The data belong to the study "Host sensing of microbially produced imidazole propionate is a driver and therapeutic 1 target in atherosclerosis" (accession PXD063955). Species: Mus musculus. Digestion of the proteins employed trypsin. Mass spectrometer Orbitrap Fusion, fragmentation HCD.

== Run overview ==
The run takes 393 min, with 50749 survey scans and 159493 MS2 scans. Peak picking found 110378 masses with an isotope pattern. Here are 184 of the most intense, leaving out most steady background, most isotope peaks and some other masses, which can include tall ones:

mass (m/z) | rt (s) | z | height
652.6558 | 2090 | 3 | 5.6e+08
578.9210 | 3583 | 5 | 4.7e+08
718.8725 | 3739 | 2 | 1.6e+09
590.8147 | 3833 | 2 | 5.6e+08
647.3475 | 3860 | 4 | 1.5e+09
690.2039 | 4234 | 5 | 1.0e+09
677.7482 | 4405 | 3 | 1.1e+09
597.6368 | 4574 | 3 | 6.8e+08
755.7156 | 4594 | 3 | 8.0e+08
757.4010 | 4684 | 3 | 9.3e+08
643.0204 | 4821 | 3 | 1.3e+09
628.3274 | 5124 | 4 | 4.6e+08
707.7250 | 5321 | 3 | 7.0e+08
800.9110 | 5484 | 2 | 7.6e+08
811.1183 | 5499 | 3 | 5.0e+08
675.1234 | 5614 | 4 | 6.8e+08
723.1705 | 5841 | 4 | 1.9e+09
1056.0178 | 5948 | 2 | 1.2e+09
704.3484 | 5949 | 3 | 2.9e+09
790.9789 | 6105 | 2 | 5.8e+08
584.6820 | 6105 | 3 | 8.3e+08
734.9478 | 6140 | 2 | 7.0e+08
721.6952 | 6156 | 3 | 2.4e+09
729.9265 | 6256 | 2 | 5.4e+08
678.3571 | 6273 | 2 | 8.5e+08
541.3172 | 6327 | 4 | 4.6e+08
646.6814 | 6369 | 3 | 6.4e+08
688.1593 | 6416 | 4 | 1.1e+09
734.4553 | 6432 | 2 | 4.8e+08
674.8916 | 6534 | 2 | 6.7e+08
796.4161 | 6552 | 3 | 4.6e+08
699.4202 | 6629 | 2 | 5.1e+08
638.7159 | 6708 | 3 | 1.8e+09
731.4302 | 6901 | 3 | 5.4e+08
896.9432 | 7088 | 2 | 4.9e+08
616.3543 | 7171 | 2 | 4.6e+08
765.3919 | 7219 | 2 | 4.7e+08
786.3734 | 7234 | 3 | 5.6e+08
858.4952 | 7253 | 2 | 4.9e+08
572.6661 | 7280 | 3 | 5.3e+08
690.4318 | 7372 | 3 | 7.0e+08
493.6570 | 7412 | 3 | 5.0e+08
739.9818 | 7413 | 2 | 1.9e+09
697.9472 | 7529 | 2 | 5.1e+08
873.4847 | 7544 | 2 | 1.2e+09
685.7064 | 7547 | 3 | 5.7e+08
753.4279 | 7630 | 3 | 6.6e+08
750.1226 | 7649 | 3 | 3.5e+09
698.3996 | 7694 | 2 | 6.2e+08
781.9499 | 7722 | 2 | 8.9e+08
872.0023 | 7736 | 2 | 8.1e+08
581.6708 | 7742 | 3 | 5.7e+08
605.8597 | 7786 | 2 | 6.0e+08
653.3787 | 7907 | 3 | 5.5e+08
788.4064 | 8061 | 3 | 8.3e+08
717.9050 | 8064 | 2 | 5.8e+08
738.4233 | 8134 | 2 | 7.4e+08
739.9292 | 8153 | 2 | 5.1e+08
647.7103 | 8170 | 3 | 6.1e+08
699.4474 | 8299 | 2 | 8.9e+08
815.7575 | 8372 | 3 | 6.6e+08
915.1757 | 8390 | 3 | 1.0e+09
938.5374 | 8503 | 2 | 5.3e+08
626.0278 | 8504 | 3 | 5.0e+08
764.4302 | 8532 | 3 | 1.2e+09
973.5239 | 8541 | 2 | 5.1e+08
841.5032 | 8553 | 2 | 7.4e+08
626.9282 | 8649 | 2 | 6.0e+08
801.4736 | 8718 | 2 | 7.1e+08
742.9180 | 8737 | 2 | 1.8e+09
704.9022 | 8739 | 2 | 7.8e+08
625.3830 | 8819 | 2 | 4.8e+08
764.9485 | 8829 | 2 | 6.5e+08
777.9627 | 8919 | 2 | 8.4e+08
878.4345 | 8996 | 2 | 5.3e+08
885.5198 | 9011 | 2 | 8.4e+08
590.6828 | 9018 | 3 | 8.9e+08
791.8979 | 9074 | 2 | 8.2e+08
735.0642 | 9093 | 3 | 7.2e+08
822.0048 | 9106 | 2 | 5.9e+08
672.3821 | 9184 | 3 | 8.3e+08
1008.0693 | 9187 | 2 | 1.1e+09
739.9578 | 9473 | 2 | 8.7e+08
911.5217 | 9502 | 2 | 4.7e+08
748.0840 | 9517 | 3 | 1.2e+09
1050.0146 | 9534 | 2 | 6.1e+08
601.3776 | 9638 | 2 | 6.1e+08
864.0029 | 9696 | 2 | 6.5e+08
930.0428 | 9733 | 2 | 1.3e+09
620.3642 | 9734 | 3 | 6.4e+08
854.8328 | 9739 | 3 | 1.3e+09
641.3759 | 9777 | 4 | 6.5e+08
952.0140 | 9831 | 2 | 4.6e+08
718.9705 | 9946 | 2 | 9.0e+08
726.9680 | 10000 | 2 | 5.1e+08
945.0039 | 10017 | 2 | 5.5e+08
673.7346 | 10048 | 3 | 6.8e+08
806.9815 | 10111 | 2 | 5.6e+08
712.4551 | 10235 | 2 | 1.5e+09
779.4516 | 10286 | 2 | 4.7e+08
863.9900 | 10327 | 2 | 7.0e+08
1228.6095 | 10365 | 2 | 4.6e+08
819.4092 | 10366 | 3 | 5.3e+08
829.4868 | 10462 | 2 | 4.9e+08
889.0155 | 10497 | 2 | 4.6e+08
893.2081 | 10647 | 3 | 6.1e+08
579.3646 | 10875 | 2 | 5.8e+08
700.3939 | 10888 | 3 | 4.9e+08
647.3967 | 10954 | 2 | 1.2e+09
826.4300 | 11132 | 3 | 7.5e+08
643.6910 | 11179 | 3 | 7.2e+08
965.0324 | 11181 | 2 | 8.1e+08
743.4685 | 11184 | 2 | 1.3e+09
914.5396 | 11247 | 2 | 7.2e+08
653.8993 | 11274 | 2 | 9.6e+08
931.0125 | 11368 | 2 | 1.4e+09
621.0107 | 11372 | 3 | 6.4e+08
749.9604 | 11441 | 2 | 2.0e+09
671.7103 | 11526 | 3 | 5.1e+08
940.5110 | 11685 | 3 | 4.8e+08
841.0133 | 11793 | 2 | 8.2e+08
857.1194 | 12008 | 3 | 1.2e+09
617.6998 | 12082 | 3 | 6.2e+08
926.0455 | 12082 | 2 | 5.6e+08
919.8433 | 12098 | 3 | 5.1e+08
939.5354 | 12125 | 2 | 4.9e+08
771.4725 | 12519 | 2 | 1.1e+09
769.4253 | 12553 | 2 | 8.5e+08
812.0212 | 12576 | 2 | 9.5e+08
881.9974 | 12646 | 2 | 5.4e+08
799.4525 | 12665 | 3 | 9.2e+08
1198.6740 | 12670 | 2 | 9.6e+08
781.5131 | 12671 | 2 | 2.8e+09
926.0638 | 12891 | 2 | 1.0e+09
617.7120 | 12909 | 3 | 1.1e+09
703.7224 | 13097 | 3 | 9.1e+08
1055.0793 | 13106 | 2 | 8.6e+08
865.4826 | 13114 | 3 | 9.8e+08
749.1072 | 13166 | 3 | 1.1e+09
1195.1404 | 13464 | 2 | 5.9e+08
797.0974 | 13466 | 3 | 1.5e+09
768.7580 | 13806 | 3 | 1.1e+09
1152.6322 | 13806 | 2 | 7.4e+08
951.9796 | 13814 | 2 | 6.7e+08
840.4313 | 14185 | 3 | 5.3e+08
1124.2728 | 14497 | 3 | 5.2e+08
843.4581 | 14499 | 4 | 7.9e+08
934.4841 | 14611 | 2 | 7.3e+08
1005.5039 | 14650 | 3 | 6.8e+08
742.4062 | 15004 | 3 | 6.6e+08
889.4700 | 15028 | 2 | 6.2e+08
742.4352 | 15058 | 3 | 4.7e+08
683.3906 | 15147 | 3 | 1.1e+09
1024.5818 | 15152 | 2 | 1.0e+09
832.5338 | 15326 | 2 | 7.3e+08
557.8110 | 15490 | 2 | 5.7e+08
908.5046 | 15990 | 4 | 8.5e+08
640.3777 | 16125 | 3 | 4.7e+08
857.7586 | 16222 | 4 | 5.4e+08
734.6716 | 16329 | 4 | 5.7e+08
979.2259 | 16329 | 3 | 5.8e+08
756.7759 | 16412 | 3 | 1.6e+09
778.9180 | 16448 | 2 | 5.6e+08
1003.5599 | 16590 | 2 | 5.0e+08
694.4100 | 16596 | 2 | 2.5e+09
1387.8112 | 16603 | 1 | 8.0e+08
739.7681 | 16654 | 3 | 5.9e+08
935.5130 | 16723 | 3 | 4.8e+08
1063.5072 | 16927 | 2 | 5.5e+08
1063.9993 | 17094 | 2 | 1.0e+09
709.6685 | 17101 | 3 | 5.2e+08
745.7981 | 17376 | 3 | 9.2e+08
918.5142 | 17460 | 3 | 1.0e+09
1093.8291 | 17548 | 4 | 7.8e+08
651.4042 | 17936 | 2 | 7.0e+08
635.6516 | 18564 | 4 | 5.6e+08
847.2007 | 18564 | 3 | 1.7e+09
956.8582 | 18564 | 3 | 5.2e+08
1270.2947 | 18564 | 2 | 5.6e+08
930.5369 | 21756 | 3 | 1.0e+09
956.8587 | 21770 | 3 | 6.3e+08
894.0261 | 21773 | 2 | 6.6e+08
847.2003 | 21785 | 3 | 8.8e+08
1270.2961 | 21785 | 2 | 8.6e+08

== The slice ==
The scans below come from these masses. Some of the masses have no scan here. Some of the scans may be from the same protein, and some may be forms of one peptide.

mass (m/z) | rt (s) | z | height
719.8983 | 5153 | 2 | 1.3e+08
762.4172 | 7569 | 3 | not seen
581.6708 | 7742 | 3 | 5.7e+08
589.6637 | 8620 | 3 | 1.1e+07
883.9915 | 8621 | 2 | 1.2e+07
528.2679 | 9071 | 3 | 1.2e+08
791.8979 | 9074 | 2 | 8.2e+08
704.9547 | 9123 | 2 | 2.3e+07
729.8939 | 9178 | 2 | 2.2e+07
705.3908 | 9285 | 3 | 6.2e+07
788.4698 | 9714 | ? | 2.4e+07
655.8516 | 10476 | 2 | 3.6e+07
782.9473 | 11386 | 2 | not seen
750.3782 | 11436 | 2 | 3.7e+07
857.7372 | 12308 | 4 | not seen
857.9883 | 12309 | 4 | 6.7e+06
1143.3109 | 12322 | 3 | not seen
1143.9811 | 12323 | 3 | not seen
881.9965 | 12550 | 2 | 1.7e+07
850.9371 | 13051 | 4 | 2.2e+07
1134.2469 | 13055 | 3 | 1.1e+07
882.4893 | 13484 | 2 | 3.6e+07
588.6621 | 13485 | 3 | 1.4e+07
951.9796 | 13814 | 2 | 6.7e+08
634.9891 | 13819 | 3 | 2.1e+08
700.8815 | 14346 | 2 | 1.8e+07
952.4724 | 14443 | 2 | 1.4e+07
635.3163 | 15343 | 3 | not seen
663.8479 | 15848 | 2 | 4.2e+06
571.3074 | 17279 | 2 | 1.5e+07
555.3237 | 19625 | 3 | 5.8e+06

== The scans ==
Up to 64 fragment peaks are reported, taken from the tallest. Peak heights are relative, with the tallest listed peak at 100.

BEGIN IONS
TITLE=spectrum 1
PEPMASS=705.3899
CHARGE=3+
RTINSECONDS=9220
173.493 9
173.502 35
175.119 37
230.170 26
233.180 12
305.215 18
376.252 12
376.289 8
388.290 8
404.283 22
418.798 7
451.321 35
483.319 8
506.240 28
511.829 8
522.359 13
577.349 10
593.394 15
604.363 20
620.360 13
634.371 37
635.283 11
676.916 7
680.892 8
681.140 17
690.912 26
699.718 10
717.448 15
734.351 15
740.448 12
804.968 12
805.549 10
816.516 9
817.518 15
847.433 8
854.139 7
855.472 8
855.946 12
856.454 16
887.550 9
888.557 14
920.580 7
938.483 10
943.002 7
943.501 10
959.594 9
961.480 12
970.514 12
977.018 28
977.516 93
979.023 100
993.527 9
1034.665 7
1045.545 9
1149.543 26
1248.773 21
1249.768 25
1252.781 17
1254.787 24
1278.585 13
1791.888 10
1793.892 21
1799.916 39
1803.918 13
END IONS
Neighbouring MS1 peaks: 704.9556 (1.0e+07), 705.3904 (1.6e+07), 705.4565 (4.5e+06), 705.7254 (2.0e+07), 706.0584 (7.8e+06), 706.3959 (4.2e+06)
First choice: [TMTpro]-VK[TMTpro]EGMNIVEAMER
Reliability: almost certain, 99%
Close rivals: -
Peaks accounted for: 175.12: y(1), 305.22: cleaved tag, 376.29: a(1), 404.28: b(1), 418.80: b(2)^2, 483.32: b(3)^2, 506.24: y(4), 511.83: b(4)^2, 577.35: b(5)^2, 634.37: b(6)^2, 635.28: y(5), 690.91: b(7)^2, 699.72: p-NH3^3, 734.35: y(6), 740.45: b(8)^2, 804.97: b(9)^2, 847.43: y(7), 855.95: y(12)^2, 856.45: y(12)^2 isotope, 961.48: y(8), 1149.54: y(10), 1278.59: y(11)
Likely interfering peptide: [TMTpro]-ALDLVAAK[TMTpro] (2+, m/z 704.95): 451.32: y(1), 522.36: y(2), 593.39: y(3), 604.36: b(3), 717.45: b(4), 805.55: y(5), 816.52: b(5), 887.55: b(6), 920.58: y(6)

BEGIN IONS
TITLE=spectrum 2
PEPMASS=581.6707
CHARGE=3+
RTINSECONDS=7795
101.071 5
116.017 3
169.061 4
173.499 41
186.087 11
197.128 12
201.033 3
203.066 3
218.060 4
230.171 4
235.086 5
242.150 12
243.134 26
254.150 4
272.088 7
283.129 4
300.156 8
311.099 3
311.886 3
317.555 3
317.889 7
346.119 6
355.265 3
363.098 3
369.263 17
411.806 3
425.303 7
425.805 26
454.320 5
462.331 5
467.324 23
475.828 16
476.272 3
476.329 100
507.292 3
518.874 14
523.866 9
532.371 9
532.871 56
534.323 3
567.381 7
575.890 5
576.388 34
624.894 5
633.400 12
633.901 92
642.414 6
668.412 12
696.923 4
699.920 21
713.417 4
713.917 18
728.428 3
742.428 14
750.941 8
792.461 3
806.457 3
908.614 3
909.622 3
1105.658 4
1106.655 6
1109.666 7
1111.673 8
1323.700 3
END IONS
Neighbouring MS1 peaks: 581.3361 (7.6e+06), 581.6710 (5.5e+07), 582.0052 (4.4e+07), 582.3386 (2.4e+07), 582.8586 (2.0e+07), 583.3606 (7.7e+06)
First choice: [TMTpro]-K[TMTpro]ITISDC[Carbamidomethyl]GQL
Reliability: almost certain, 99%
Close rivals: -
Peaks accounted for: 101.07: imm. Q, 186.09: GQ internal, 203.07: SD internal, 218.06: C[Carbamidomethyl]G internal, 242.15: y(2)-H2O, 243.13: y(2)-NH3, 300.16: y(3)-NH3, 346.12: C[Carbamidomethyl]GQ internal, 363.10: SDC[Carbamidomethyl] internal, 369.26: b(1)^2, 425.81: b(2)^2, 467.32: b(3)-H2O^2, 476.33: b(3)^2, 523.87: b(4)-H2O^2, 532.87: b(4)^2, 567.38: b(5)-H2O^2, 576.39: b(5)^2, 624.89: b(6)-H2O^2, 633.90: b(6)^2, 713.92: b(7)^2, 742.43: b(8)^2, 806.46: b(9)^2

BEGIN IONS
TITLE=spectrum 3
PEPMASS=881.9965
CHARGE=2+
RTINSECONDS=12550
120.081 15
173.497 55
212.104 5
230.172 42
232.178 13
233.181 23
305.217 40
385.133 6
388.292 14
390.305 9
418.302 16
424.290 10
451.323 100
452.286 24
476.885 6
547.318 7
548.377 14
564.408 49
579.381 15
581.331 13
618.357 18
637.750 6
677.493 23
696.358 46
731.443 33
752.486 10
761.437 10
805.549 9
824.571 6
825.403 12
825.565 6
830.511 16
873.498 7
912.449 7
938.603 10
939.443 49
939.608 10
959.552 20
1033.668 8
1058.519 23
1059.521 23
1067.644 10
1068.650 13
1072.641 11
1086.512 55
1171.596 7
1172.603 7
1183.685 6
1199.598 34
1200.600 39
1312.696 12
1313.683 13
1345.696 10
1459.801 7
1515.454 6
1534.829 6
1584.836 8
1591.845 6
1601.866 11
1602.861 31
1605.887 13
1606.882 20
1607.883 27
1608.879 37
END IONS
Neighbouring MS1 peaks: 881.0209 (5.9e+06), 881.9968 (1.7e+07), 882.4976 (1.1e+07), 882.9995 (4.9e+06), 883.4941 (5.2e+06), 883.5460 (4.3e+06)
First choice: [TMTpro]-FEDENFILK[TMTpro]
Reliability: almost certain, 99%
Close rivals: -
Peaks accounted for: 120.08: imm. F, 305.22: cleaved tag, 424.29: a(1), 451.32: y(1), 452.29: b(1), 564.41: y(2), 581.33: b(2), 677.49: y(3), 696.36: b(3), 824.57: y(4), 825.40: b(4), 873.50: p-NH3^2, 938.60: y(5), 939.44: b(5), 939.61: y(5) isotope, 1058.52: a(6), 1059.52: a(6) isotope, 1067.64: y(6), 1068.65: y(6) isotope, 1086.51: b(6), 1199.60: b(7), 1200.60: b(7) isotope, 1312.70: b(8)

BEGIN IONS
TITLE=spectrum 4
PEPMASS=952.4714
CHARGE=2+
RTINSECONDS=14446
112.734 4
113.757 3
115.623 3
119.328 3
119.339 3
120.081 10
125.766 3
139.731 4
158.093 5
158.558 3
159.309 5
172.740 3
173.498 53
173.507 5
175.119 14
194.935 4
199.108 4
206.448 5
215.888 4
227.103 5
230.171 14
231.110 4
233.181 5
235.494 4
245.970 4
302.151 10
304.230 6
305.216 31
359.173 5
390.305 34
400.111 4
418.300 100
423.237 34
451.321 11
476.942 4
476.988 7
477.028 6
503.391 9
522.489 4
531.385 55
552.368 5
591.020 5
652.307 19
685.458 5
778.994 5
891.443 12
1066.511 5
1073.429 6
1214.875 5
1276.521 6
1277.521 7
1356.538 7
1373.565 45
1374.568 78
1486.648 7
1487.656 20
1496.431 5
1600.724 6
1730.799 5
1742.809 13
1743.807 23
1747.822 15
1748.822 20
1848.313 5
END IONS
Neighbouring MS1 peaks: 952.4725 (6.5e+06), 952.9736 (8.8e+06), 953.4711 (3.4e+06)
First choice: [TMTpro]-IIPGFMC[Carbamidomethyl]Q[Deamidated]GGDFTR
Reliability: highly likely, 90%
Close rivals: -
Peaks accounted for: 120.08: imm. F, 158.09: y(1)-NH3, 175.12: y(1), 302.15: PGF internal, 305.22: cleaved tag, 390.31: a(1), 418.30: b(1), 423.24: y(3), 503.39: a(2), 531.39: b(2), 652.31: y(6), 685.46: b(4), 1276.52: y(11), 1277.52: y(11) isotope, 1356.54: y(12)-NH3, 1373.57: y(12), 1486.65: y(13)

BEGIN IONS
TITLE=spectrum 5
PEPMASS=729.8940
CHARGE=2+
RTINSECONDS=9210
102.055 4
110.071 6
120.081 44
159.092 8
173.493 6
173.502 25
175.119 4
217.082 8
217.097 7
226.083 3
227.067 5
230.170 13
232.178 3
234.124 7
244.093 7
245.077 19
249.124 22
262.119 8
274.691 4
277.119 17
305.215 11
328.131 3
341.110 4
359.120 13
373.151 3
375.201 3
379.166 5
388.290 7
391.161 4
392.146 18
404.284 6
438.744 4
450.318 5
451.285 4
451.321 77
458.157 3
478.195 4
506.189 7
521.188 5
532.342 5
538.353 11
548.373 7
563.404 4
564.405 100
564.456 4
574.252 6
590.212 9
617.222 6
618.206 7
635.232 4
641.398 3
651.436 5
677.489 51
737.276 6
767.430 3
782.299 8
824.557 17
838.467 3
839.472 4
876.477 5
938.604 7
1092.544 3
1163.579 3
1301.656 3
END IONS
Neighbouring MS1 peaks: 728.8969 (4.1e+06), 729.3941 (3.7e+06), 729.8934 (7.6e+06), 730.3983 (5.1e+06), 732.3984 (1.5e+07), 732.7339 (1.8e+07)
Against scan 3, this peptide measures about 304.20 Da lighter. Recurring here: that scan's y(1), y(2), y(3), y(4) and y(5). Moved by the same mass: that scan's b(2) to 277.12, b(3) to 392.15, b(4) to 521.19, b(5) to 635.23, b(6) to 782.30.
First choice: FEDENFILK[TMTpro]
Reliability: almost certain, 99%
Close rivals: -
Peaks accounted for: 102.06: imm. E, 120.08: imm. F, 217.08: ED-CO internal, 226.08: EN-H2O internal, 227.07: ED-H2O internal, 234.12: NF-CO internal, 244.09: EN internal, 245.08: ED internal, 249.12: a(2), 262.12: NF internal, 277.12: b(2), 305.22: cleaved tag, 341.11: DEN-H2O internal, 359.12: DEN internal, 373.15: ENF-H2O internal, 375.20: NFI internal, 391.16: ENF internal, 392.15: b(3), 451.32: y(1), 506.19: DENF internal, 521.19: b(4), 564.41: y(2), 617.22: b(5)-H2O, 618.21: b(5)-NH3, 635.23: b(5), 677.49: y(3), 782.30: b(6), 824.56: y(4), 938.60: y(5)

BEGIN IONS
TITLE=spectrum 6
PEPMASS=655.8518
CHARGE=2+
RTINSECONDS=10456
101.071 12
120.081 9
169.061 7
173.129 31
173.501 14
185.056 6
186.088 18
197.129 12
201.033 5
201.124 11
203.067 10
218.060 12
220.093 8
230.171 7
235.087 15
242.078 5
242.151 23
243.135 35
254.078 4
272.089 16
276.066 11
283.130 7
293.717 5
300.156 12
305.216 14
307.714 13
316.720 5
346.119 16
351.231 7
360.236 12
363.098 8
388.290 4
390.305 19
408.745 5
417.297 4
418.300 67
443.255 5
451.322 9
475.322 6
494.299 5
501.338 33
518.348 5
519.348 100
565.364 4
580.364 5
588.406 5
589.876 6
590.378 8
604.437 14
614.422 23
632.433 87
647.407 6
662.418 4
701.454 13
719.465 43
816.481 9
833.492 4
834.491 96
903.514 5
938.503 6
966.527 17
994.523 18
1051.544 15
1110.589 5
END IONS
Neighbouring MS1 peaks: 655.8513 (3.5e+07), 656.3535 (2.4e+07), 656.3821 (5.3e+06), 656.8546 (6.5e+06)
First choice: [TMTpro]-ITISDC[Carbamidomethyl]GQL
Reliability: almost certain, 99%
Close rivals: -
Peaks accounted for: 101.07: imm. Q, 173.13: IS-CO internal, 185.06: SD-H2O internal, 186.09: GQ internal, 201.12: IS internal, 203.07: SD internal, 218.06: C[Carbamidomethyl]G internal, 242.15: y(2)-H2O, 243.14: y(2)-NH3, 276.07: DC[Carbamidomethyl] internal, 300.16: y(3)-NH3, 305.22: cleaved tag, 346.12: C[Carbamidomethyl]GQ internal, 363.10: SDC[Carbamidomethyl] internal, 390.31: a(1), 418.30: b(1), 501.34: b(2)-H2O, 519.35: b(2), 604.44: a(3), 614.42: b(3)-H2O, 632.43: b(3), 701.45: b(4)-H2O, 719.47: b(4), 816.48: b(5)-H2O, 834.49: b(5), 966.53: a(6), 994.52: b(6), 1051.54: b(7)

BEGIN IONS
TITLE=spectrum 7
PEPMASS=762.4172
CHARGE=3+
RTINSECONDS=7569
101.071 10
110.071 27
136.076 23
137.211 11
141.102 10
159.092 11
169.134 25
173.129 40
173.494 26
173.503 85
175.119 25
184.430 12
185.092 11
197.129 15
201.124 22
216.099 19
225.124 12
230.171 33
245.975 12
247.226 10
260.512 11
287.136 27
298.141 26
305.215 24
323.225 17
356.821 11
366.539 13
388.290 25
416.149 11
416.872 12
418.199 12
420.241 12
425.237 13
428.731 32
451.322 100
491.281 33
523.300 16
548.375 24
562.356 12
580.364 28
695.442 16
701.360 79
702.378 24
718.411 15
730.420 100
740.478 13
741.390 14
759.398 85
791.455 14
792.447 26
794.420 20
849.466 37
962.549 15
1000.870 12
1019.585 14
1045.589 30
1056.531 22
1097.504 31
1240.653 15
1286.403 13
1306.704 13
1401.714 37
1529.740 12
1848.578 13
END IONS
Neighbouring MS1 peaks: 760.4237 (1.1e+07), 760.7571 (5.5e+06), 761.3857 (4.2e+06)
First choice: [TMTpro]-GEPGGGPAELAPVGPDEK[TMTpro]
Reliability: almost certain, 99%
Close rivals: -
Peaks accounted for: 298.14: PAE internal, 305.22: cleaved tag, 425.24: y(5)^2, 451.32: y(1), 491.28: b(2), 523.30: y(7)^2, 562.36: y(2)-H2O, 580.36: y(2), 702.38: b(5), 741.39: b(6)-H2O, 759.40: b(6), 792.45: y(4), 849.47: y(5), 1045.59: y(7), 1056.53: b(9), 1240.65: b(11)

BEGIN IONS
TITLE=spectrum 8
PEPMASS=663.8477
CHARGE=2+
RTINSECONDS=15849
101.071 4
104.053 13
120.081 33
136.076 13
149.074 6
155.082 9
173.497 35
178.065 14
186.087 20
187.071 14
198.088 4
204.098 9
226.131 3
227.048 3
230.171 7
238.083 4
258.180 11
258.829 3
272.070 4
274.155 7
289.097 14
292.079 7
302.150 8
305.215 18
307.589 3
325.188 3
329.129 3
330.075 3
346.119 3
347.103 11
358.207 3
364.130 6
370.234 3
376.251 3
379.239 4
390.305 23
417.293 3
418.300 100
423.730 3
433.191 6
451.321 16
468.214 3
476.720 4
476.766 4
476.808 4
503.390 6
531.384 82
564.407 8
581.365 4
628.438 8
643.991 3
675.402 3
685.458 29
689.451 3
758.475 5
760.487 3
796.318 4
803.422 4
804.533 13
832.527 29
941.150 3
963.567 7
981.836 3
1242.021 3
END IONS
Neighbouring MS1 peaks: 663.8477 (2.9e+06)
Relative to scan 4, the neutral mass is about 577.25 Da lighter. Recurring here: scan 4's b(1), b(2) and b(4). Moved by the same mass: that scan's y(12) to 796.32 (y(7) here).
First choice: [TMTpro]-IIPGFMC[Carbamidomethyl]QG
Reliability: almost certain, 99%
Close rivals: -
Peaks accounted for: 101.07: imm. Q, 104.05: imm. M, 120.08: imm. F, 155.08: PG internal, 186.09: y(2)-H2O, 187.07: y(2)-NH3, 204.10: y(2), 289.10: C[Carbamidomethyl]Q internal, 292.08: MC[Carbamidomethyl] internal, 302.15: PGF internal, 305.22: cleaved tag, 346.12: y(3)-H2O, 347.10: y(3)-NH3, 364.13: y(3), 390.31: a(1), 418.30: b(1), 433.19: PGFM internal, 503.39: a(2), 531.38: b(2), 628.44: b(3), 685.46: b(4), 796.32: y(7), 804.53: a(5), 832.53: b(5), 963.57: b(6)

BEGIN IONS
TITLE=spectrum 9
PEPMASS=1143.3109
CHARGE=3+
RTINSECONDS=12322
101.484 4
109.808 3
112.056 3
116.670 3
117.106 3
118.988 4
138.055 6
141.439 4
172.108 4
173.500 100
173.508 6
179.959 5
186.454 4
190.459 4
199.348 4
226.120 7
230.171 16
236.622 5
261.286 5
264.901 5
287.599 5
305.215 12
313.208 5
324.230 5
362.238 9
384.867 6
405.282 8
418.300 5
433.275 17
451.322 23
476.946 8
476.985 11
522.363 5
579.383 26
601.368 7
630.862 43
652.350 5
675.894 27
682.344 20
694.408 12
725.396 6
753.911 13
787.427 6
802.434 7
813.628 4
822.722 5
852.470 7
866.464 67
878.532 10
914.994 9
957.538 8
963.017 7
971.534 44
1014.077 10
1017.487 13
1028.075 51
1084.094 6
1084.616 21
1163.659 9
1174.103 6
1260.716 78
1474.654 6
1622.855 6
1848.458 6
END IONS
First choice: [TMTpro]-GAPAADDDK[TMTpro]GPQPLLLPPSTALDGAK[TMTpro]
Reliability: almost certain, 99%
Close rivals: -
Peaks accounted for: 226.12: PQ internal, 305.22: cleaved tag, 324.23: PLL internal, 362.24: b(1), 405.28: a(2), 433.28: b(2), 451.32: y(1), 522.36: y(2), 579.38: y(3), 601.37: b(4), 630.86: y(10)^2, 694.41: y(4), 725.40: b(9)^2, 753.91: b(10)^2, 787.43: b(6), 802.43: b(11)^2, 866.46: b(12)^2, 878.53: y(6), 914.99: b(13)^2, 963.02: b(14)-NH3^2, 971.53: b(14)^2, 1017.49: b(8), 1028.08: b(15)^2, 1084.62: b(16)^2, 1163.66: y(9), 1260.72: y(10)

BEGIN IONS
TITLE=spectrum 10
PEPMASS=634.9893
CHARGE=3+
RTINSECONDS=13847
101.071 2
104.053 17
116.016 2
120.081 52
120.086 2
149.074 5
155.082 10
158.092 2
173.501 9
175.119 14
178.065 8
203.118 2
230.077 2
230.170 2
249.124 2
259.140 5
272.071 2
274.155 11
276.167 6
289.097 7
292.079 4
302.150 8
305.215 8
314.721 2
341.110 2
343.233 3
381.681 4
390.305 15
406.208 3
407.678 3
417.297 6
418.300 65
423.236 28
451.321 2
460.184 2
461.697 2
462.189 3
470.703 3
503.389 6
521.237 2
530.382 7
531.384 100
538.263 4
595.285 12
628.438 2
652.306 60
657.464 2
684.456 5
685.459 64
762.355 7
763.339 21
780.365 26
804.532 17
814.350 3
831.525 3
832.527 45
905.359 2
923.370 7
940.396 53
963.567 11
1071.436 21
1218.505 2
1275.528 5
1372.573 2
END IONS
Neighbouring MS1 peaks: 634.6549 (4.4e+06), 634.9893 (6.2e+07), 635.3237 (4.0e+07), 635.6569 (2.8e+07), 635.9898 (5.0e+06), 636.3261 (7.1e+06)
Against scan 4, the neutral mass is about 0.98 Da lighter. Shared peaks include that scan's b(1), b(2), b(4), y(1), y(3) and y(6). Moved by the same mass: that scan's y(11) to 1275.53, y(12) to 1372.57.
First choice: [TMTpro]-IIPGFMC[Carbamidomethyl]QGGDFTR
Reliability: almost certain, 99%
Close rivals: -
Peaks accounted for: 101.07: imm. Q, 104.05: imm. M, 120.08: imm. F, 155.08: PG internal, 158.09: y(1)-NH3, 175.12: y(1), 203.12: y(3)-H2O^2, 230.08: GGD internal, 249.12: FT internal, 259.14: y(2)-NH3, 276.17: y(2), 289.10: C[Carbamidomethyl]Q internal, 292.08: MC[Carbamidomethyl] internal, 302.15: PGF internal, 305.22: cleaved tag, 381.68: y(7)-H2O^2, 390.31: a(1), 406.21: y(3)-NH3, 418.30: b(1), 423.24: y(3), 461.70: y(8)-H2O^2, 462.19: y(8)-NH3^2, 470.70: y(8)^2, 503.39: a(2), 521.24: y(4)-NH3, 531.38: b(2), 538.26: y(4), 595.29: y(5), 628.44: b(3), 652.31: y(6), 657.46: a(4), 685.46: b(4), 762.36: y(7)-H2O, 763.34: y(7)-NH3, 780.37: y(7), 804.53: a(5), 832.53: b(5), 923.37: y(8)-NH3, 940.40: y(8), 963.57: b(6), 1071.44: y(9), 1218.51: y(10), 1275.53: y(11), 1372.57: y(12)

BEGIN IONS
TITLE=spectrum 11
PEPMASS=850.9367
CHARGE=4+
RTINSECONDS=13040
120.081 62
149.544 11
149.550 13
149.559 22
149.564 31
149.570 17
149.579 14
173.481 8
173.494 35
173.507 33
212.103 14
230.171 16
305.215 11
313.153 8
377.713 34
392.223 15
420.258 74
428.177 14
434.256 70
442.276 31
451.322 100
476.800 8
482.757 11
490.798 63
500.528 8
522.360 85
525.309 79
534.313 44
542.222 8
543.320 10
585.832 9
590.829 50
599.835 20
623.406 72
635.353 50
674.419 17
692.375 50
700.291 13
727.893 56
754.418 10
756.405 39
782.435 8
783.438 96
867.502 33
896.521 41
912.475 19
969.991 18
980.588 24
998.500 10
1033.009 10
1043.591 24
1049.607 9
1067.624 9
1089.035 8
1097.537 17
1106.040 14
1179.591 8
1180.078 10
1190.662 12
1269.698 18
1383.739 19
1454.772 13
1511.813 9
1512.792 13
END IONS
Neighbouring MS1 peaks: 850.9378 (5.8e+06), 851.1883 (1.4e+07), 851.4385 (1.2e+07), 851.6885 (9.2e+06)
First choice: [TMTpro]-HTGPGILSMANAGPNTN[Deamidated]GSQFFIC[Carbamidomethyl]TAK[TMTpro]
Reliability: highly likely, 95%
Close rivals: -
Peaks accounted for: 120.08: imm. F, 212.10: PN internal, 305.22: cleaved tag, 313.15: PNT internal, 377.71: b(5)^2, 392.22: y(4)^2, 428.18: PNTN[Deamidated] internal, 434.26: b(6)^2, 442.28: b(1), 451.32: y(1), 490.80: b(7)^2, 522.36: y(2), 525.31: b(2)-H2O, 534.31: b(8)^2, 543.32: b(2), 590.83: b(9)-H2O^2, 599.84: b(9)^2, 623.41: y(3), 635.35: b(10)^2, 692.38: b(11)^2, 727.89: b(12)^2, 754.42: b(5), 756.41: b(13)^2, 783.44: y(4), 867.50: b(6), 896.52: y(5), 912.48: b(16)^2, 969.99: b(17)^2, 980.59: b(7), 998.50: b(18)^2, 1033.01: b(19)-H2O^2, 1043.59: y(6), 1049.61: b(8)-H2O, 1067.62: b(8), 1097.54: b(20)-NH3^2, 1106.04: b(20)^2, 1179.59: b(21)^2, 1190.66: y(7), 1269.70: b(10), 1383.74: b(11), 1454.77: b(12), 1511.81: b(13)

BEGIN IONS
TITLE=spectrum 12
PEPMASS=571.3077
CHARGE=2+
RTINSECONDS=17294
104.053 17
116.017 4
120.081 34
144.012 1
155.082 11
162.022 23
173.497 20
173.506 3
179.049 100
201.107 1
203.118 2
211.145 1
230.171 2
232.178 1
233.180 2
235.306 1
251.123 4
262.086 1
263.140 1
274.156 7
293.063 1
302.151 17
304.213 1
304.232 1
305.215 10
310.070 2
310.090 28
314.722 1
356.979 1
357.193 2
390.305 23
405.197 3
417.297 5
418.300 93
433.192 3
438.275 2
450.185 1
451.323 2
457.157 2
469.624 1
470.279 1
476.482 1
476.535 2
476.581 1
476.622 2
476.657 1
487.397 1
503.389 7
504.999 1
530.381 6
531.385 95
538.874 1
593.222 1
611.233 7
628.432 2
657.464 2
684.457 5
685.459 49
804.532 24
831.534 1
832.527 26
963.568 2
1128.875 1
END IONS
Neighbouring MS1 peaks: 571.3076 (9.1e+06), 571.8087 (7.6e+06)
Against scan 8, the neutral mass is about 185.08 Da lighter. The peaks in common include that scan's b(1), b(2), b(3), b(4), b(5) and b(6). Shifted by that mass: scan 8's y(3) to 179.05 (y(1) here), y(7) to 611.23 (y(5) here).
First choice: [TMTpro]-IIPGFMC[Carbamidomethyl]
Reliability: almost certain, 98%
Close rivals: -
Peaks accounted for: 104.05: imm. M, 120.08: imm. F, 155.08: PG internal, 179.05: y(1), 211.15: IP internal, 302.15: PGF internal, 305.22: cleaved tag, 310.09: y(2), 390.31: a(1), 418.30: b(1), 433.19: PGFM internal, 457.16: y(3), 503.39: a(2), 531.39: b(2), 611.23: y(5), 628.43: b(3), 657.46: a(4), 685.46: b(4), 804.53: a(5), 832.53: b(5), 963.57: b(6)

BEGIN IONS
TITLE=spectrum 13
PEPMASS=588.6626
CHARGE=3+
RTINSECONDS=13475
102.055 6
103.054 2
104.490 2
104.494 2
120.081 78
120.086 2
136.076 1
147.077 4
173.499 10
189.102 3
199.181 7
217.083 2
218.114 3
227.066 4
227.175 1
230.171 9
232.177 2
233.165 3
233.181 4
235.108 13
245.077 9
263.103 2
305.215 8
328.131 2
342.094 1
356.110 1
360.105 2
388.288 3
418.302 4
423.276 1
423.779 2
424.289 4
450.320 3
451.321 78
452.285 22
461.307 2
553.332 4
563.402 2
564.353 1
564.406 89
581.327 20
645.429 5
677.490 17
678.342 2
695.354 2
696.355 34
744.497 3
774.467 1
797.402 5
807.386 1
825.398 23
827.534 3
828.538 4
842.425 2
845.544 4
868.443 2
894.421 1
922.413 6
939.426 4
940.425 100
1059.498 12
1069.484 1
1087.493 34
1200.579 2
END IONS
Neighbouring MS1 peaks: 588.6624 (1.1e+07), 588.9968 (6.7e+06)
Compared with scan 3, this peptide measures about 0.99 Da heavier. Shared peaks include that scan's b(1), b(2), b(3), b(4), y(1), y(2) and y(3). Moved by the same mass: that scan's b(5) to 940.43, b(6) to 1087.49, b(7) to 1200.58.
First choice: [TMTpro]-FEDEN[Deamidated]FILK[TMTpro]
Reliability: almost certain, 99%
Close rivals: -
Peaks accounted for: 102.06: imm. E, 120.08: imm. F, 199.18: IL-CO internal, 217.08: ED-CO internal, 227.07: ED-H2O internal, 227.18: IL internal, 235.11: N[Deamidated]F-CO internal, 245.08: ED internal, 263.10: N[Deamidated]F internal, 305.22: cleaved tag, 342.09: DEN[Deamidated]-H2O internal, 360.11: DEN[Deamidated] internal, 424.29: a(1), 451.32: y(1), 452.29: b(1), 553.33: a(2), 564.41: y(2), 581.33: b(2), 677.49: y(3), 678.34: b(3)-H2O, 696.36: b(3), 797.40: a(4), 807.39: b(4)-H2O, 825.40: b(4), 922.41: b(5)-H2O, 940.43: b(5), 1059.50: a(6), 1069.48: b(6)-H2O, 1087.49: b(6), 1200.58: b(7)

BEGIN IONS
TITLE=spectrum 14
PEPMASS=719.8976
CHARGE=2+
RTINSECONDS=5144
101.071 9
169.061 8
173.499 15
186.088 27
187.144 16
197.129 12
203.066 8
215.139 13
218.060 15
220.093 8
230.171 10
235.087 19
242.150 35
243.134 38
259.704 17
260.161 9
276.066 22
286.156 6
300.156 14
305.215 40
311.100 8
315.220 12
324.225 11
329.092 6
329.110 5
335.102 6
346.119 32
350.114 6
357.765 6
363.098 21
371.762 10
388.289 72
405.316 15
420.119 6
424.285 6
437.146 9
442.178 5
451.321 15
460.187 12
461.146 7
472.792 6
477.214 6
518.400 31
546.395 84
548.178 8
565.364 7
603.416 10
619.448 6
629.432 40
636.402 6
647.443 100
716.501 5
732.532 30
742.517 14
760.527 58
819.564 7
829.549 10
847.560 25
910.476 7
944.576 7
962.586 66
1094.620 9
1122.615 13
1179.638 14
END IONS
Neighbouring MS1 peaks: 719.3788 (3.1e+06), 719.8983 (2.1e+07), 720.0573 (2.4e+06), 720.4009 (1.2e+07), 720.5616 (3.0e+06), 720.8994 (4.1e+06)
Against scan 6, the neutral mass is about 128.09 Da heavier. Shifted by that mass: that scan's b(1) to 546.40 (b(2) here), b(2) to 647.44 (b(3) here), b(3) to 760.53 (b(4) here), b(4) to 847.56 (b(5) here), b(5) to 962.59 (b(6) here).
First choice: K[TMTpro]ITISDC[Carbamidomethyl]GQL
Reliability: highly likely, 90%
Close rivals: -
Peaks accounted for: 101.07: imm. Q, 186.09: GQ internal, 187.14: IT-CO internal, 197.13: IT-H2O internal, 203.07: SD internal, 215.14: IT internal, 218.06: C[Carbamidomethyl]G internal, 242.15: y(2)-H2O, 243.13: y(2)-NH3, 260.16: y(2), 276.07: DC[Carbamidomethyl] internal, 300.16: y(3)-NH3, 305.22: cleaved tag, 346.12: C[Carbamidomethyl]GQ internal, 363.10: SDC[Carbamidomethyl] internal, 405.32: a(1), 420.12: SDC[Carbamidomethyl]G internal, 424.29: b(5)^2, 460.19: y(4)-NH3, 461.15: DC[Carbamidomethyl]GQ internal, 472.79: b(6)-H2O^2, 477.21: y(4), 518.40: a(2), 546.40: b(2), 619.45: a(3), 629.43: b(3)-H2O, 647.44: b(3), 732.53: a(4), 742.52: b(4)-H2O, 760.53: b(4), 819.56: a(5), 829.55: b(5)-H2O, 847.56: b(5), 944.58: b(6)-H2O, 962.59: b(6), 1094.62: a(7), 1122.62: b(7), 1179.64: b(8)

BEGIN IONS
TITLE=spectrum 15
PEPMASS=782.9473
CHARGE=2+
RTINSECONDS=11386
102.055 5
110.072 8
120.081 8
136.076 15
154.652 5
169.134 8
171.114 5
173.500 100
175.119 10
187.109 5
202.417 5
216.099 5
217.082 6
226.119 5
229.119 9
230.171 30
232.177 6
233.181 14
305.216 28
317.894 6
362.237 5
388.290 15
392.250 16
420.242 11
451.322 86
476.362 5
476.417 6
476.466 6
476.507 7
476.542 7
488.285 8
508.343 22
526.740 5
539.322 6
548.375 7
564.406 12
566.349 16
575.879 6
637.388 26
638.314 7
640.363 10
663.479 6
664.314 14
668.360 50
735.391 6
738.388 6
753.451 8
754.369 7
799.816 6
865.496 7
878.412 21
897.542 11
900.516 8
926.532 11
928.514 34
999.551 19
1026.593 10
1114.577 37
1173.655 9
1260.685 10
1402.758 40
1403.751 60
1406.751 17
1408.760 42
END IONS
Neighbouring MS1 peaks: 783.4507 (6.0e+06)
First choice: [TMTpro]-SFELFADK[TMTpro]
Reliability: almost certain, 98%
Close rivals: -
Peaks accounted for: 102.06: imm. E, 120.08: imm. F, 305.22: cleaved tag, 392.25: b(1), 451.32: y(1), 539.32: b(2), 566.35: y(2), 637.39: y(3), 640.36: a(3), 668.36: b(3), 897.54: y(5), 900.52: a(5), 928.51: b(5), 999.55: b(6), 1026.59: y(6), 1114.58: b(7), 1173.66: y(7)

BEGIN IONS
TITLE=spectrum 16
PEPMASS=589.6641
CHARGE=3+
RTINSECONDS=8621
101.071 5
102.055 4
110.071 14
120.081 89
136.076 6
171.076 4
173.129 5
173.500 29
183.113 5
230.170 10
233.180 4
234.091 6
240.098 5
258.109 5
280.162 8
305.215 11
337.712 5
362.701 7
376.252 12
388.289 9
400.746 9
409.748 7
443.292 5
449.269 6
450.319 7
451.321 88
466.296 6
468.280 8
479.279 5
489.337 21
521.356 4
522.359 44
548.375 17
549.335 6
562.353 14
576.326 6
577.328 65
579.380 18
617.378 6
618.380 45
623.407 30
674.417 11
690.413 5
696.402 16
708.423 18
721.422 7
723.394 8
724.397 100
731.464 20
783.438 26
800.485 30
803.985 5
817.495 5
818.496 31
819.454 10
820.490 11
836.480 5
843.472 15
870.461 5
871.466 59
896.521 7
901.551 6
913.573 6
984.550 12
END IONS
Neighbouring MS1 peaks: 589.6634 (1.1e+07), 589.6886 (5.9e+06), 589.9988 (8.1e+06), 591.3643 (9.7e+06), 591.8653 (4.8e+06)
Relative to scan 11, this peptide measures about 1633.75 Da lighter. Shared peaks include that scan's y(1), y(2), y(3), y(4) and y(5).
First choice: [TMTpro]-GSQFFIC[Carbamidomethyl]TAK[TMTpro]
Reliability: almost certain, 99%
Close rivals: -
Peaks accounted for: 101.07: imm. Q, 120.08: imm. F, 305.22: cleaved tag, 449.27: b(2), 451.32: y(1), 522.36: y(2), 549.34: a(3), 577.33: b(3), 623.41: y(3), 696.40: a(4), 724.40: b(4), 783.44: y(4), 843.47: a(5), 871.47: b(5), 896.52: y(5), 984.55: b(6)

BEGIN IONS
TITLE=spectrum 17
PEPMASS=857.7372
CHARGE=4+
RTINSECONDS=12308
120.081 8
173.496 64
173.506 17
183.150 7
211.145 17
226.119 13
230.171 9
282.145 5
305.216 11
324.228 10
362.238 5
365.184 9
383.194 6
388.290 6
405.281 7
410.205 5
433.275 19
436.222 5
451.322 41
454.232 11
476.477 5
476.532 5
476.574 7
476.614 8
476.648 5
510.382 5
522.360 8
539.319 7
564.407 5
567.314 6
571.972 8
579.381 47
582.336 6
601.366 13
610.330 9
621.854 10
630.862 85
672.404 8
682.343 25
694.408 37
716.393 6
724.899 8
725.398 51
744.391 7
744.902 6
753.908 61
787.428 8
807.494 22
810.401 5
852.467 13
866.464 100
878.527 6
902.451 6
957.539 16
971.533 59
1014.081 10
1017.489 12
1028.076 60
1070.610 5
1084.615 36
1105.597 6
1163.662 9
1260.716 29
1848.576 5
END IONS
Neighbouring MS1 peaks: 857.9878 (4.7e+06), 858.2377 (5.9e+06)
Same neutral mass as scan 9, in a different charge state and at about the same time. The peaks in common include scan 9's y(1), y(2), y(3), y(4), y(6), y(9), y(10) and y(10)^2.
First choice: [TMTpro]-GAPAADDDK[TMTpro]GPQPLLLPPSTALDGAK[TMTpro]
Reliability: almost certain, 99%
Close rivals: -
Peaks accounted for: 183.15: PL-CO internal, 211.15: PL internal, 226.12: PQ internal, 282.15: PPS internal, 305.22: cleaved tag, 324.23: PLL internal, 362.24: b(1), 383.19: PPST internal, 405.28: a(2), 433.28: b(2), 451.32: y(1), 454.23: PPSTA internal, 522.36: y(2), 567.31: PPSTAL internal, 579.38: y(3), 582.34: y(9)^2, 601.37: b(4), 621.85: y(10)-H2O^2, 630.86: y(10)^2, 672.40: b(5), 694.41: y(4), 716.39: b(9)-H2O^2, 725.40: b(9)^2, 744.90: b(10)-H2O^2, 753.91: b(10)^2, 787.43: b(6), 807.49: y(5), 866.46: b(12)^2, 878.53: y(6), 902.45: b(7), 971.53: b(14)^2, 1017.49: b(8), 1028.08: b(15)^2, 1084.62: b(16)^2, 1163.66: y(9), 1260.72: y(10)

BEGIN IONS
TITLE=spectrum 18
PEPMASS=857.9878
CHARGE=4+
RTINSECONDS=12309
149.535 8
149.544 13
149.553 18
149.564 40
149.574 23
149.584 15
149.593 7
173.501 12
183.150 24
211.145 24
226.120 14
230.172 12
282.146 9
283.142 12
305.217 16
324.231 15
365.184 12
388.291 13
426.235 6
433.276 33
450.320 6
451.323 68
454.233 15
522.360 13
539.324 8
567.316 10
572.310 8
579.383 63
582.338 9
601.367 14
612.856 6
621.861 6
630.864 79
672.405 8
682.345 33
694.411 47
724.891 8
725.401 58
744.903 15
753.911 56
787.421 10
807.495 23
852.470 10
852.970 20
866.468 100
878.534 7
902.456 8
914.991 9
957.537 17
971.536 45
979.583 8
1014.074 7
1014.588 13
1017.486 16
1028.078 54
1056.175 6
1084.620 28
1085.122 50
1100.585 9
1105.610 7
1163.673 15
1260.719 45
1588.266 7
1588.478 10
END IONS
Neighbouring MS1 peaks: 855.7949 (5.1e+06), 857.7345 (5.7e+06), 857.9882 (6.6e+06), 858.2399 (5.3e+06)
First choice: [TMTpro]-GAPAADDDK[TMTpro]GPQPLLLPPSTALDGAK[TMTpro] picked at isotope +1
Reliability: almost certain, 99%
Close rivals: -
Peaks accounted for: 183.15: PL-CO internal, 211.15: PL internal, 226.12: PQ internal, 282.15: PPS internal, 283.14: GPQ internal, 305.22: cleaved tag, 324.23: PLL internal, 433.28: b(2), 451.32: y(1), 454.23: PPSTA internal, 522.36: y(2), 567.32: PPSTAL internal, 579.38: y(3), 582.34: y(9)^2, 601.37: b(4), 621.86: y(10)-H2O^2, 630.86: y(10)^2, 672.41: b(5), 694.41: y(4), 725.40: b(9)^2, 744.90: b(10)-H2O^2, 753.91: b(10)^2, 807.50: y(5), 866.47: b(12)^2, 878.53: y(6), 902.46: b(7), 914.99: b(13)^2, 971.54: b(14)^2, 979.58: y(7), 1017.49: b(8), 1028.08: b(15)^2, 1084.62: b(16)^2, 1085.12: b(16)^2 isotope, 1163.67: y(9), 1260.72: y(10)

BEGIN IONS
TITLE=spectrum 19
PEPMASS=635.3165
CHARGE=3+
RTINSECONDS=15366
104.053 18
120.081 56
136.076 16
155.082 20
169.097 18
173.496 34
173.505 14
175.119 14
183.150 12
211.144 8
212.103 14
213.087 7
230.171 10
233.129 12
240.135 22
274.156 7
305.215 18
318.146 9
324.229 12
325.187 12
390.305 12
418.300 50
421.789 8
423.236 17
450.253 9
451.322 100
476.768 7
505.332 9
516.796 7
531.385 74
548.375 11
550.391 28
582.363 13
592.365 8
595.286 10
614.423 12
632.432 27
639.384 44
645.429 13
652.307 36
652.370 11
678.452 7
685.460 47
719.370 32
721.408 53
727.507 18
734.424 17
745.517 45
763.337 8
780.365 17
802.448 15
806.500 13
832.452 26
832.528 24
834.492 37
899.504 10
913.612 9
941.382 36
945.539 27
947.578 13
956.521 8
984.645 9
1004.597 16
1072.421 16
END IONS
Same neutral mass as scan 4, at another charge, but 15 min later. Shared peaks include that scan's b(1), b(2), b(4), y(1), y(3) and y(6).
First choice: [TMTpro]-IIPGFMC[Carbamidomethyl]Q[Deamidated]GGDFTR
Reliability: almost certain, 98%
Close rivals: -
Peaks accounted for: 104.05: imm. M, 120.08: imm. F, 175.12: y(1), 305.22: cleaved tag, 318.15: y(6)-NH3^2, 390.31: a(1), 418.30: b(1), 423.24: y(3), 531.39: b(2), 595.29: y(5), 652.31: y(6), 685.46: b(4), 763.34: y(7)-H2O, 832.53: b(5), 941.38: y(8), 1072.42: y(9)

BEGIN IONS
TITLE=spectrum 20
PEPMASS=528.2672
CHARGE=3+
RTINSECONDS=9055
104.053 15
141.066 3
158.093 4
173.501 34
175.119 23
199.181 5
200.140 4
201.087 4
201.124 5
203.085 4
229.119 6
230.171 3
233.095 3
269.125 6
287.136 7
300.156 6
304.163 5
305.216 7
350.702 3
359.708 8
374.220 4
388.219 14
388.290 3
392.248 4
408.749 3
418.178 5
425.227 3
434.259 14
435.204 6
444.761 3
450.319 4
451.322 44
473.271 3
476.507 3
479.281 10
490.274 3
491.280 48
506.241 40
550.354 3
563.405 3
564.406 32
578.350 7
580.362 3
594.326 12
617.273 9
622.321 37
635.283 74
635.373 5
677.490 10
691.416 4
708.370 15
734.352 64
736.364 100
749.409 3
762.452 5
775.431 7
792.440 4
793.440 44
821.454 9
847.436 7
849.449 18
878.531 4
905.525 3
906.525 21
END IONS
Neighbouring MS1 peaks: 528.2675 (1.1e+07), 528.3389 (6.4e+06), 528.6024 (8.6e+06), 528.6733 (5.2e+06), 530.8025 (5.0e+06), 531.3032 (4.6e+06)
Against scan 1, the neutral mass is about 531.37 Da lighter. The peaks in common include that scan's y(1), y(4), y(5), y(6) and y(7).
First choice: [TMTpro]-EGMNIVEAMER
Reliability: almost certain, 99%
Close rivals: -
Peaks accounted for: 104.05: imm. M, 158.09: y(1)-NH3, 175.12: y(1), 201.09: EA internal, 201.12: VE-CO internal, 203.09: AM internal, 229.12: VE internal, 287.14: y(2)-NH3, 300.16: VEA internal, 304.16: y(2), 305.22: cleaved tag, 418.18: y(3)-NH3, 434.26: b(1), 435.20: y(3), 473.27: b(2)-H2O, 491.28: b(2), 506.24: y(4), 594.33: a(3), 617.27: y(5)-H2O, 622.32: b(3), 635.28: y(5), 708.37: a(4), 734.35: y(6), 736.36: b(4), 821.45: a(5), 847.44: y(7), 849.45: b(5)
Likely interfering peptide: [TMTpro]-SSVGTGLLLK[TMTpro] (3+, m/z 528.34): 451.32: y(1), 479.28: b(2), 564.41: y(2), 578.35: b(3), 635.37: b(4), 677.49: y(3), 793.44: b(6), 906.53: b(7)

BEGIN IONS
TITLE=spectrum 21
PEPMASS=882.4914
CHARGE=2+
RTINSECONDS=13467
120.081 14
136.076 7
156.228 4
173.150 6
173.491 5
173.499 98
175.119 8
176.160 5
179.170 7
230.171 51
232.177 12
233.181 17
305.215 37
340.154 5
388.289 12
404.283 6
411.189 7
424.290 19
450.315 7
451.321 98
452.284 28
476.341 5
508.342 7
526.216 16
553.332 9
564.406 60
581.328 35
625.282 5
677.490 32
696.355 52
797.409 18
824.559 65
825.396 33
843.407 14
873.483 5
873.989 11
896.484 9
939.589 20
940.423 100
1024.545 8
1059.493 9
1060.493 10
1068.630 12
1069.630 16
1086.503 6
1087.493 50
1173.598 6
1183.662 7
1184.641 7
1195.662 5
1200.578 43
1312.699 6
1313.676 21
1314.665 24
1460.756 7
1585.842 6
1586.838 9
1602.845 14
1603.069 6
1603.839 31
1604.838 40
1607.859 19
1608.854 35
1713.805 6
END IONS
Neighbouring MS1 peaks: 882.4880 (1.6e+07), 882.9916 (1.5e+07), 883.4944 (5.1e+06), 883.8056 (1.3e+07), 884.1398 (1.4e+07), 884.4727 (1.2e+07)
Same neutral mass as scan 13, in a different charge state and at about the same time. The peaks in common include scan 13's b(3), b(4), b(5), b(6), b(7), y(1), y(2) and y(3).
First choice: [TMTpro]-FEDEN[Deamidated]FILK[TMTpro]
Reliability: almost certain, 99%
Close rivals: -
Peaks accounted for: 120.08: imm. F, 305.22: cleaved tag, 424.29: a(1), 451.32: y(1), 452.28: b(1), 553.33: a(2), 564.41: y(2), 581.33: b(2), 677.49: y(3), 696.36: b(3), 824.56: y(4), 825.40: b(4), 873.48: p-H2O^2, 939.59: y(5), 940.42: b(5), 1059.49: a(6), 1060.49: a(6) isotope, 1068.63: y(6), 1069.63: y(6) isotope, 1087.49: b(6), 1183.66: y(7), 1200.58: b(7), 1312.70: y(8)

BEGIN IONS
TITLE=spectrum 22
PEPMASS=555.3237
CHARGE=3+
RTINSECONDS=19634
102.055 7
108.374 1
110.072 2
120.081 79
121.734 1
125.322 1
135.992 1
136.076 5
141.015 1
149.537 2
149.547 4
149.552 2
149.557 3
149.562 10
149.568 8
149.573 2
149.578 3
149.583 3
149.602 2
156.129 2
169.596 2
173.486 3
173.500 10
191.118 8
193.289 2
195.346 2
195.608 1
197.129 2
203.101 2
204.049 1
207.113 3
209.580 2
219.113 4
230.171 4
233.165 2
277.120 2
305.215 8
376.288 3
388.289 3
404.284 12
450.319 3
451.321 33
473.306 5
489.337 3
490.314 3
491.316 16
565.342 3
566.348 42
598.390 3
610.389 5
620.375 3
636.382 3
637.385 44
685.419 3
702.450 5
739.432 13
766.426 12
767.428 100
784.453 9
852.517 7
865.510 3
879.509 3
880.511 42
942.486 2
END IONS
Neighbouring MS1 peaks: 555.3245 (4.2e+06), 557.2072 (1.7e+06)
Compared with scan 15, the neutral mass is about 99.07 Da heavier. Recurring here: that scan's y(1), y(2) and y(3). Moved by the same mass: scan 15's b(1) to 491.32 (b(2) here), b(3) to 767.43 (b(4) here).
First choice: [TMTpro]-VSFELFADK[TMTpro]
Reliability: almost certain, 99%
Close rivals: -
Peaks accounted for: 102.06: imm. E, 120.08: imm. F, 191.12: FA-CO internal, 219.11: FA internal, 277.12: FE internal, 305.22: cleaved tag, 376.29: a(1), 404.28: b(1), 451.32: y(1), 473.31: b(2)-H2O, 491.32: b(2), 566.35: y(2), 610.39: a(3), 620.38: b(3)-H2O, 637.39: y(3), 739.43: a(4), 767.43: b(4), 784.45: y(4), 852.52: a(5), 880.51: b(5)

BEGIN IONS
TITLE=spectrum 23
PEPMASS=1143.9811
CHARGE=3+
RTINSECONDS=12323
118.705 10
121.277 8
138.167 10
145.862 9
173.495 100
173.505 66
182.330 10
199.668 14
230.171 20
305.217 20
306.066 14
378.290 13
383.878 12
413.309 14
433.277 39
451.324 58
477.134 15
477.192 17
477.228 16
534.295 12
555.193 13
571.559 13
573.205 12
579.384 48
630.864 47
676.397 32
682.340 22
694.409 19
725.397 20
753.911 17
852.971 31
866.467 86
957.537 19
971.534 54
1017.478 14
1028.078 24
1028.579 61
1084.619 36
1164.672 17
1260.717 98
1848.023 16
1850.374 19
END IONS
First choice: [TMTpro]-GAPAADDDK[TMTpro]GPQPLLLPPSTALDGAK[TMTpro] picked at isotope +2
Reliability: highly likely, 90%
Close rivals: -
Peaks accounted for: 305.22: cleaved tag, 433.28: b(2), 451.32: y(1), 579.38: y(3), 630.86: y(10)^2, 676.40: y(4)-H2O, 694.41: y(4), 725.40: b(9)^2, 753.91: b(10)^2, 866.47: b(12)^2, 971.53: b(14)^2, 1017.48: b(8), 1028.08: b(15)^2, 1028.58: b(15)^2 isotope, 1084.62: b(16)^2, 1260.72: y(10)

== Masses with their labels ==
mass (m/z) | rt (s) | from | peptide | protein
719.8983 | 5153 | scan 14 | K[TMTpro]ITISDC[Carbamidomethyl]GQL | Ppia
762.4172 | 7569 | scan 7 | [TMTpro]-GEPGGGPAELAPVGPDEK[TMTpro] | Foxg1
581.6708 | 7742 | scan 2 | [TMTpro]-K[TMTpro]ITISDC[Carbamidomethyl]GQL | Ppia
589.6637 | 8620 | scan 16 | [TMTpro]-GSQFFIC[Carbamidomethyl]TAK[TMTpro] | Ppia
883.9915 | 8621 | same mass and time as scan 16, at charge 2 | [TMTpro]-GSQFFIC[Carbamidomethyl]TAK[TMTpro] | Ppia
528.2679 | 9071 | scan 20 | [TMTpro]-EGMNIVEAMER | Ppia
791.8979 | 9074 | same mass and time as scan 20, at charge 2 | [TMTpro]-EGMNIVEAMER | Ppia
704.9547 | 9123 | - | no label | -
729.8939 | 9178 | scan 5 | FEDENFILK[TMTpro] | Ppia
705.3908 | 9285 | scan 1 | [TMTpro]-VK[TMTpro]EGMNIVEAMER | Ppia
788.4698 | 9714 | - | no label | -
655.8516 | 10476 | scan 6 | [TMTpro]-ITISDC[Carbamidomethyl]GQL | Ppia
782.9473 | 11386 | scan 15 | [TMTpro]-SFELFADK[TMTpro] | Ppia
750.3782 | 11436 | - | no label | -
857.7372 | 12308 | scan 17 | [TMTpro]-GAPAADDDK[TMTpro]GPQPLLLPPSTALDGAK[TMTpro] | Foxg1
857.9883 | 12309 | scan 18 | [TMTpro]-GAPAADDDK[TMTpro]GPQPLLLPPSTALDGAK[TMTpro] picked at isotope +1 | Foxg1
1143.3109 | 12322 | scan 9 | [TMTpro]-GAPAADDDK[TMTpro]GPQPLLLPPSTALDGAK[TMTpro] | Foxg1
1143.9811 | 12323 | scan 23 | [TMTpro]-GAPAADDDK[TMTpro]GPQPLLLPPSTALDGAK[TMTpro] picked at isotope +2 | Foxg1
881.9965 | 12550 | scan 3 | [TMTpro]-FEDENFILK[TMTpro] | Ppia
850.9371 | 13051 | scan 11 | [TMTpro]-HTGPGILSMANAGPNTN[Deamidated]GSQFFIC[Carbamidomethyl]TAK[TMTpro] | Ppia
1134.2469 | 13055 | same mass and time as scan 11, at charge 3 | [TMTpro]-HTGPGILSMANAGPNTN[Deamidated]GSQFFIC[Carbamidomethyl]TAK[TMTpro] | Ppia
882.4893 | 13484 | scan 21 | [TMTpro]-FEDEN[Deamidated]FILK[TMTpro] | Ppia
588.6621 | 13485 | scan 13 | [TMTpro]-FEDEN[Deamidated]FILK[TMTpro] | Ppia
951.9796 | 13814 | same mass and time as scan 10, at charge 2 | [TMTpro]-IIPGFMC[Carbamidomethyl]QGGDFTR | Ppia
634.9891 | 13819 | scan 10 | [TMTpro]-IIPGFMC[Carbamidomethyl]QGGDFTR | Ppia
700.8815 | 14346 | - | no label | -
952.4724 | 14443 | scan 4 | [TMTpro]-IIPGFMC[Carbamidomethyl]Q[Deamidated]GGDFTR | Ppia
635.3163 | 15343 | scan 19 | [TMTpro]-IIPGFMC[Carbamidomethyl]Q[Deamidated]GGDFTR | Ppia
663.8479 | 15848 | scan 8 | [TMTpro]-IIPGFMC[Carbamidomethyl]QG | Ppia
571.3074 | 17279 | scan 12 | [TMTpro]-IIPGFMC[Carbamidomethyl] | Ppia
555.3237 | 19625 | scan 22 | [TMTpro]-VSFELFADK[TMTpro] | Ppia

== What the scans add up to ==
- Scans 1, 2, 3, 4, 5, 6, 8, 10, 11, 12, 13, 14, 15, 16, 19, 20, 21 and 22: 12 peptides of Peptidyl-prolyl cis-trans isomerase A (Ppia, P17742). These scans cover residues 20-28, 56-69, 83-118, 132-144 and 155-164 of its 164 residues.
- Scans 7, 9, 17, 18 and 23: 2 peptides of Forkhead box protein G1 (Foxg1, Q60987). These scans cover residues 87-112 and 120-137 of its 481 residues.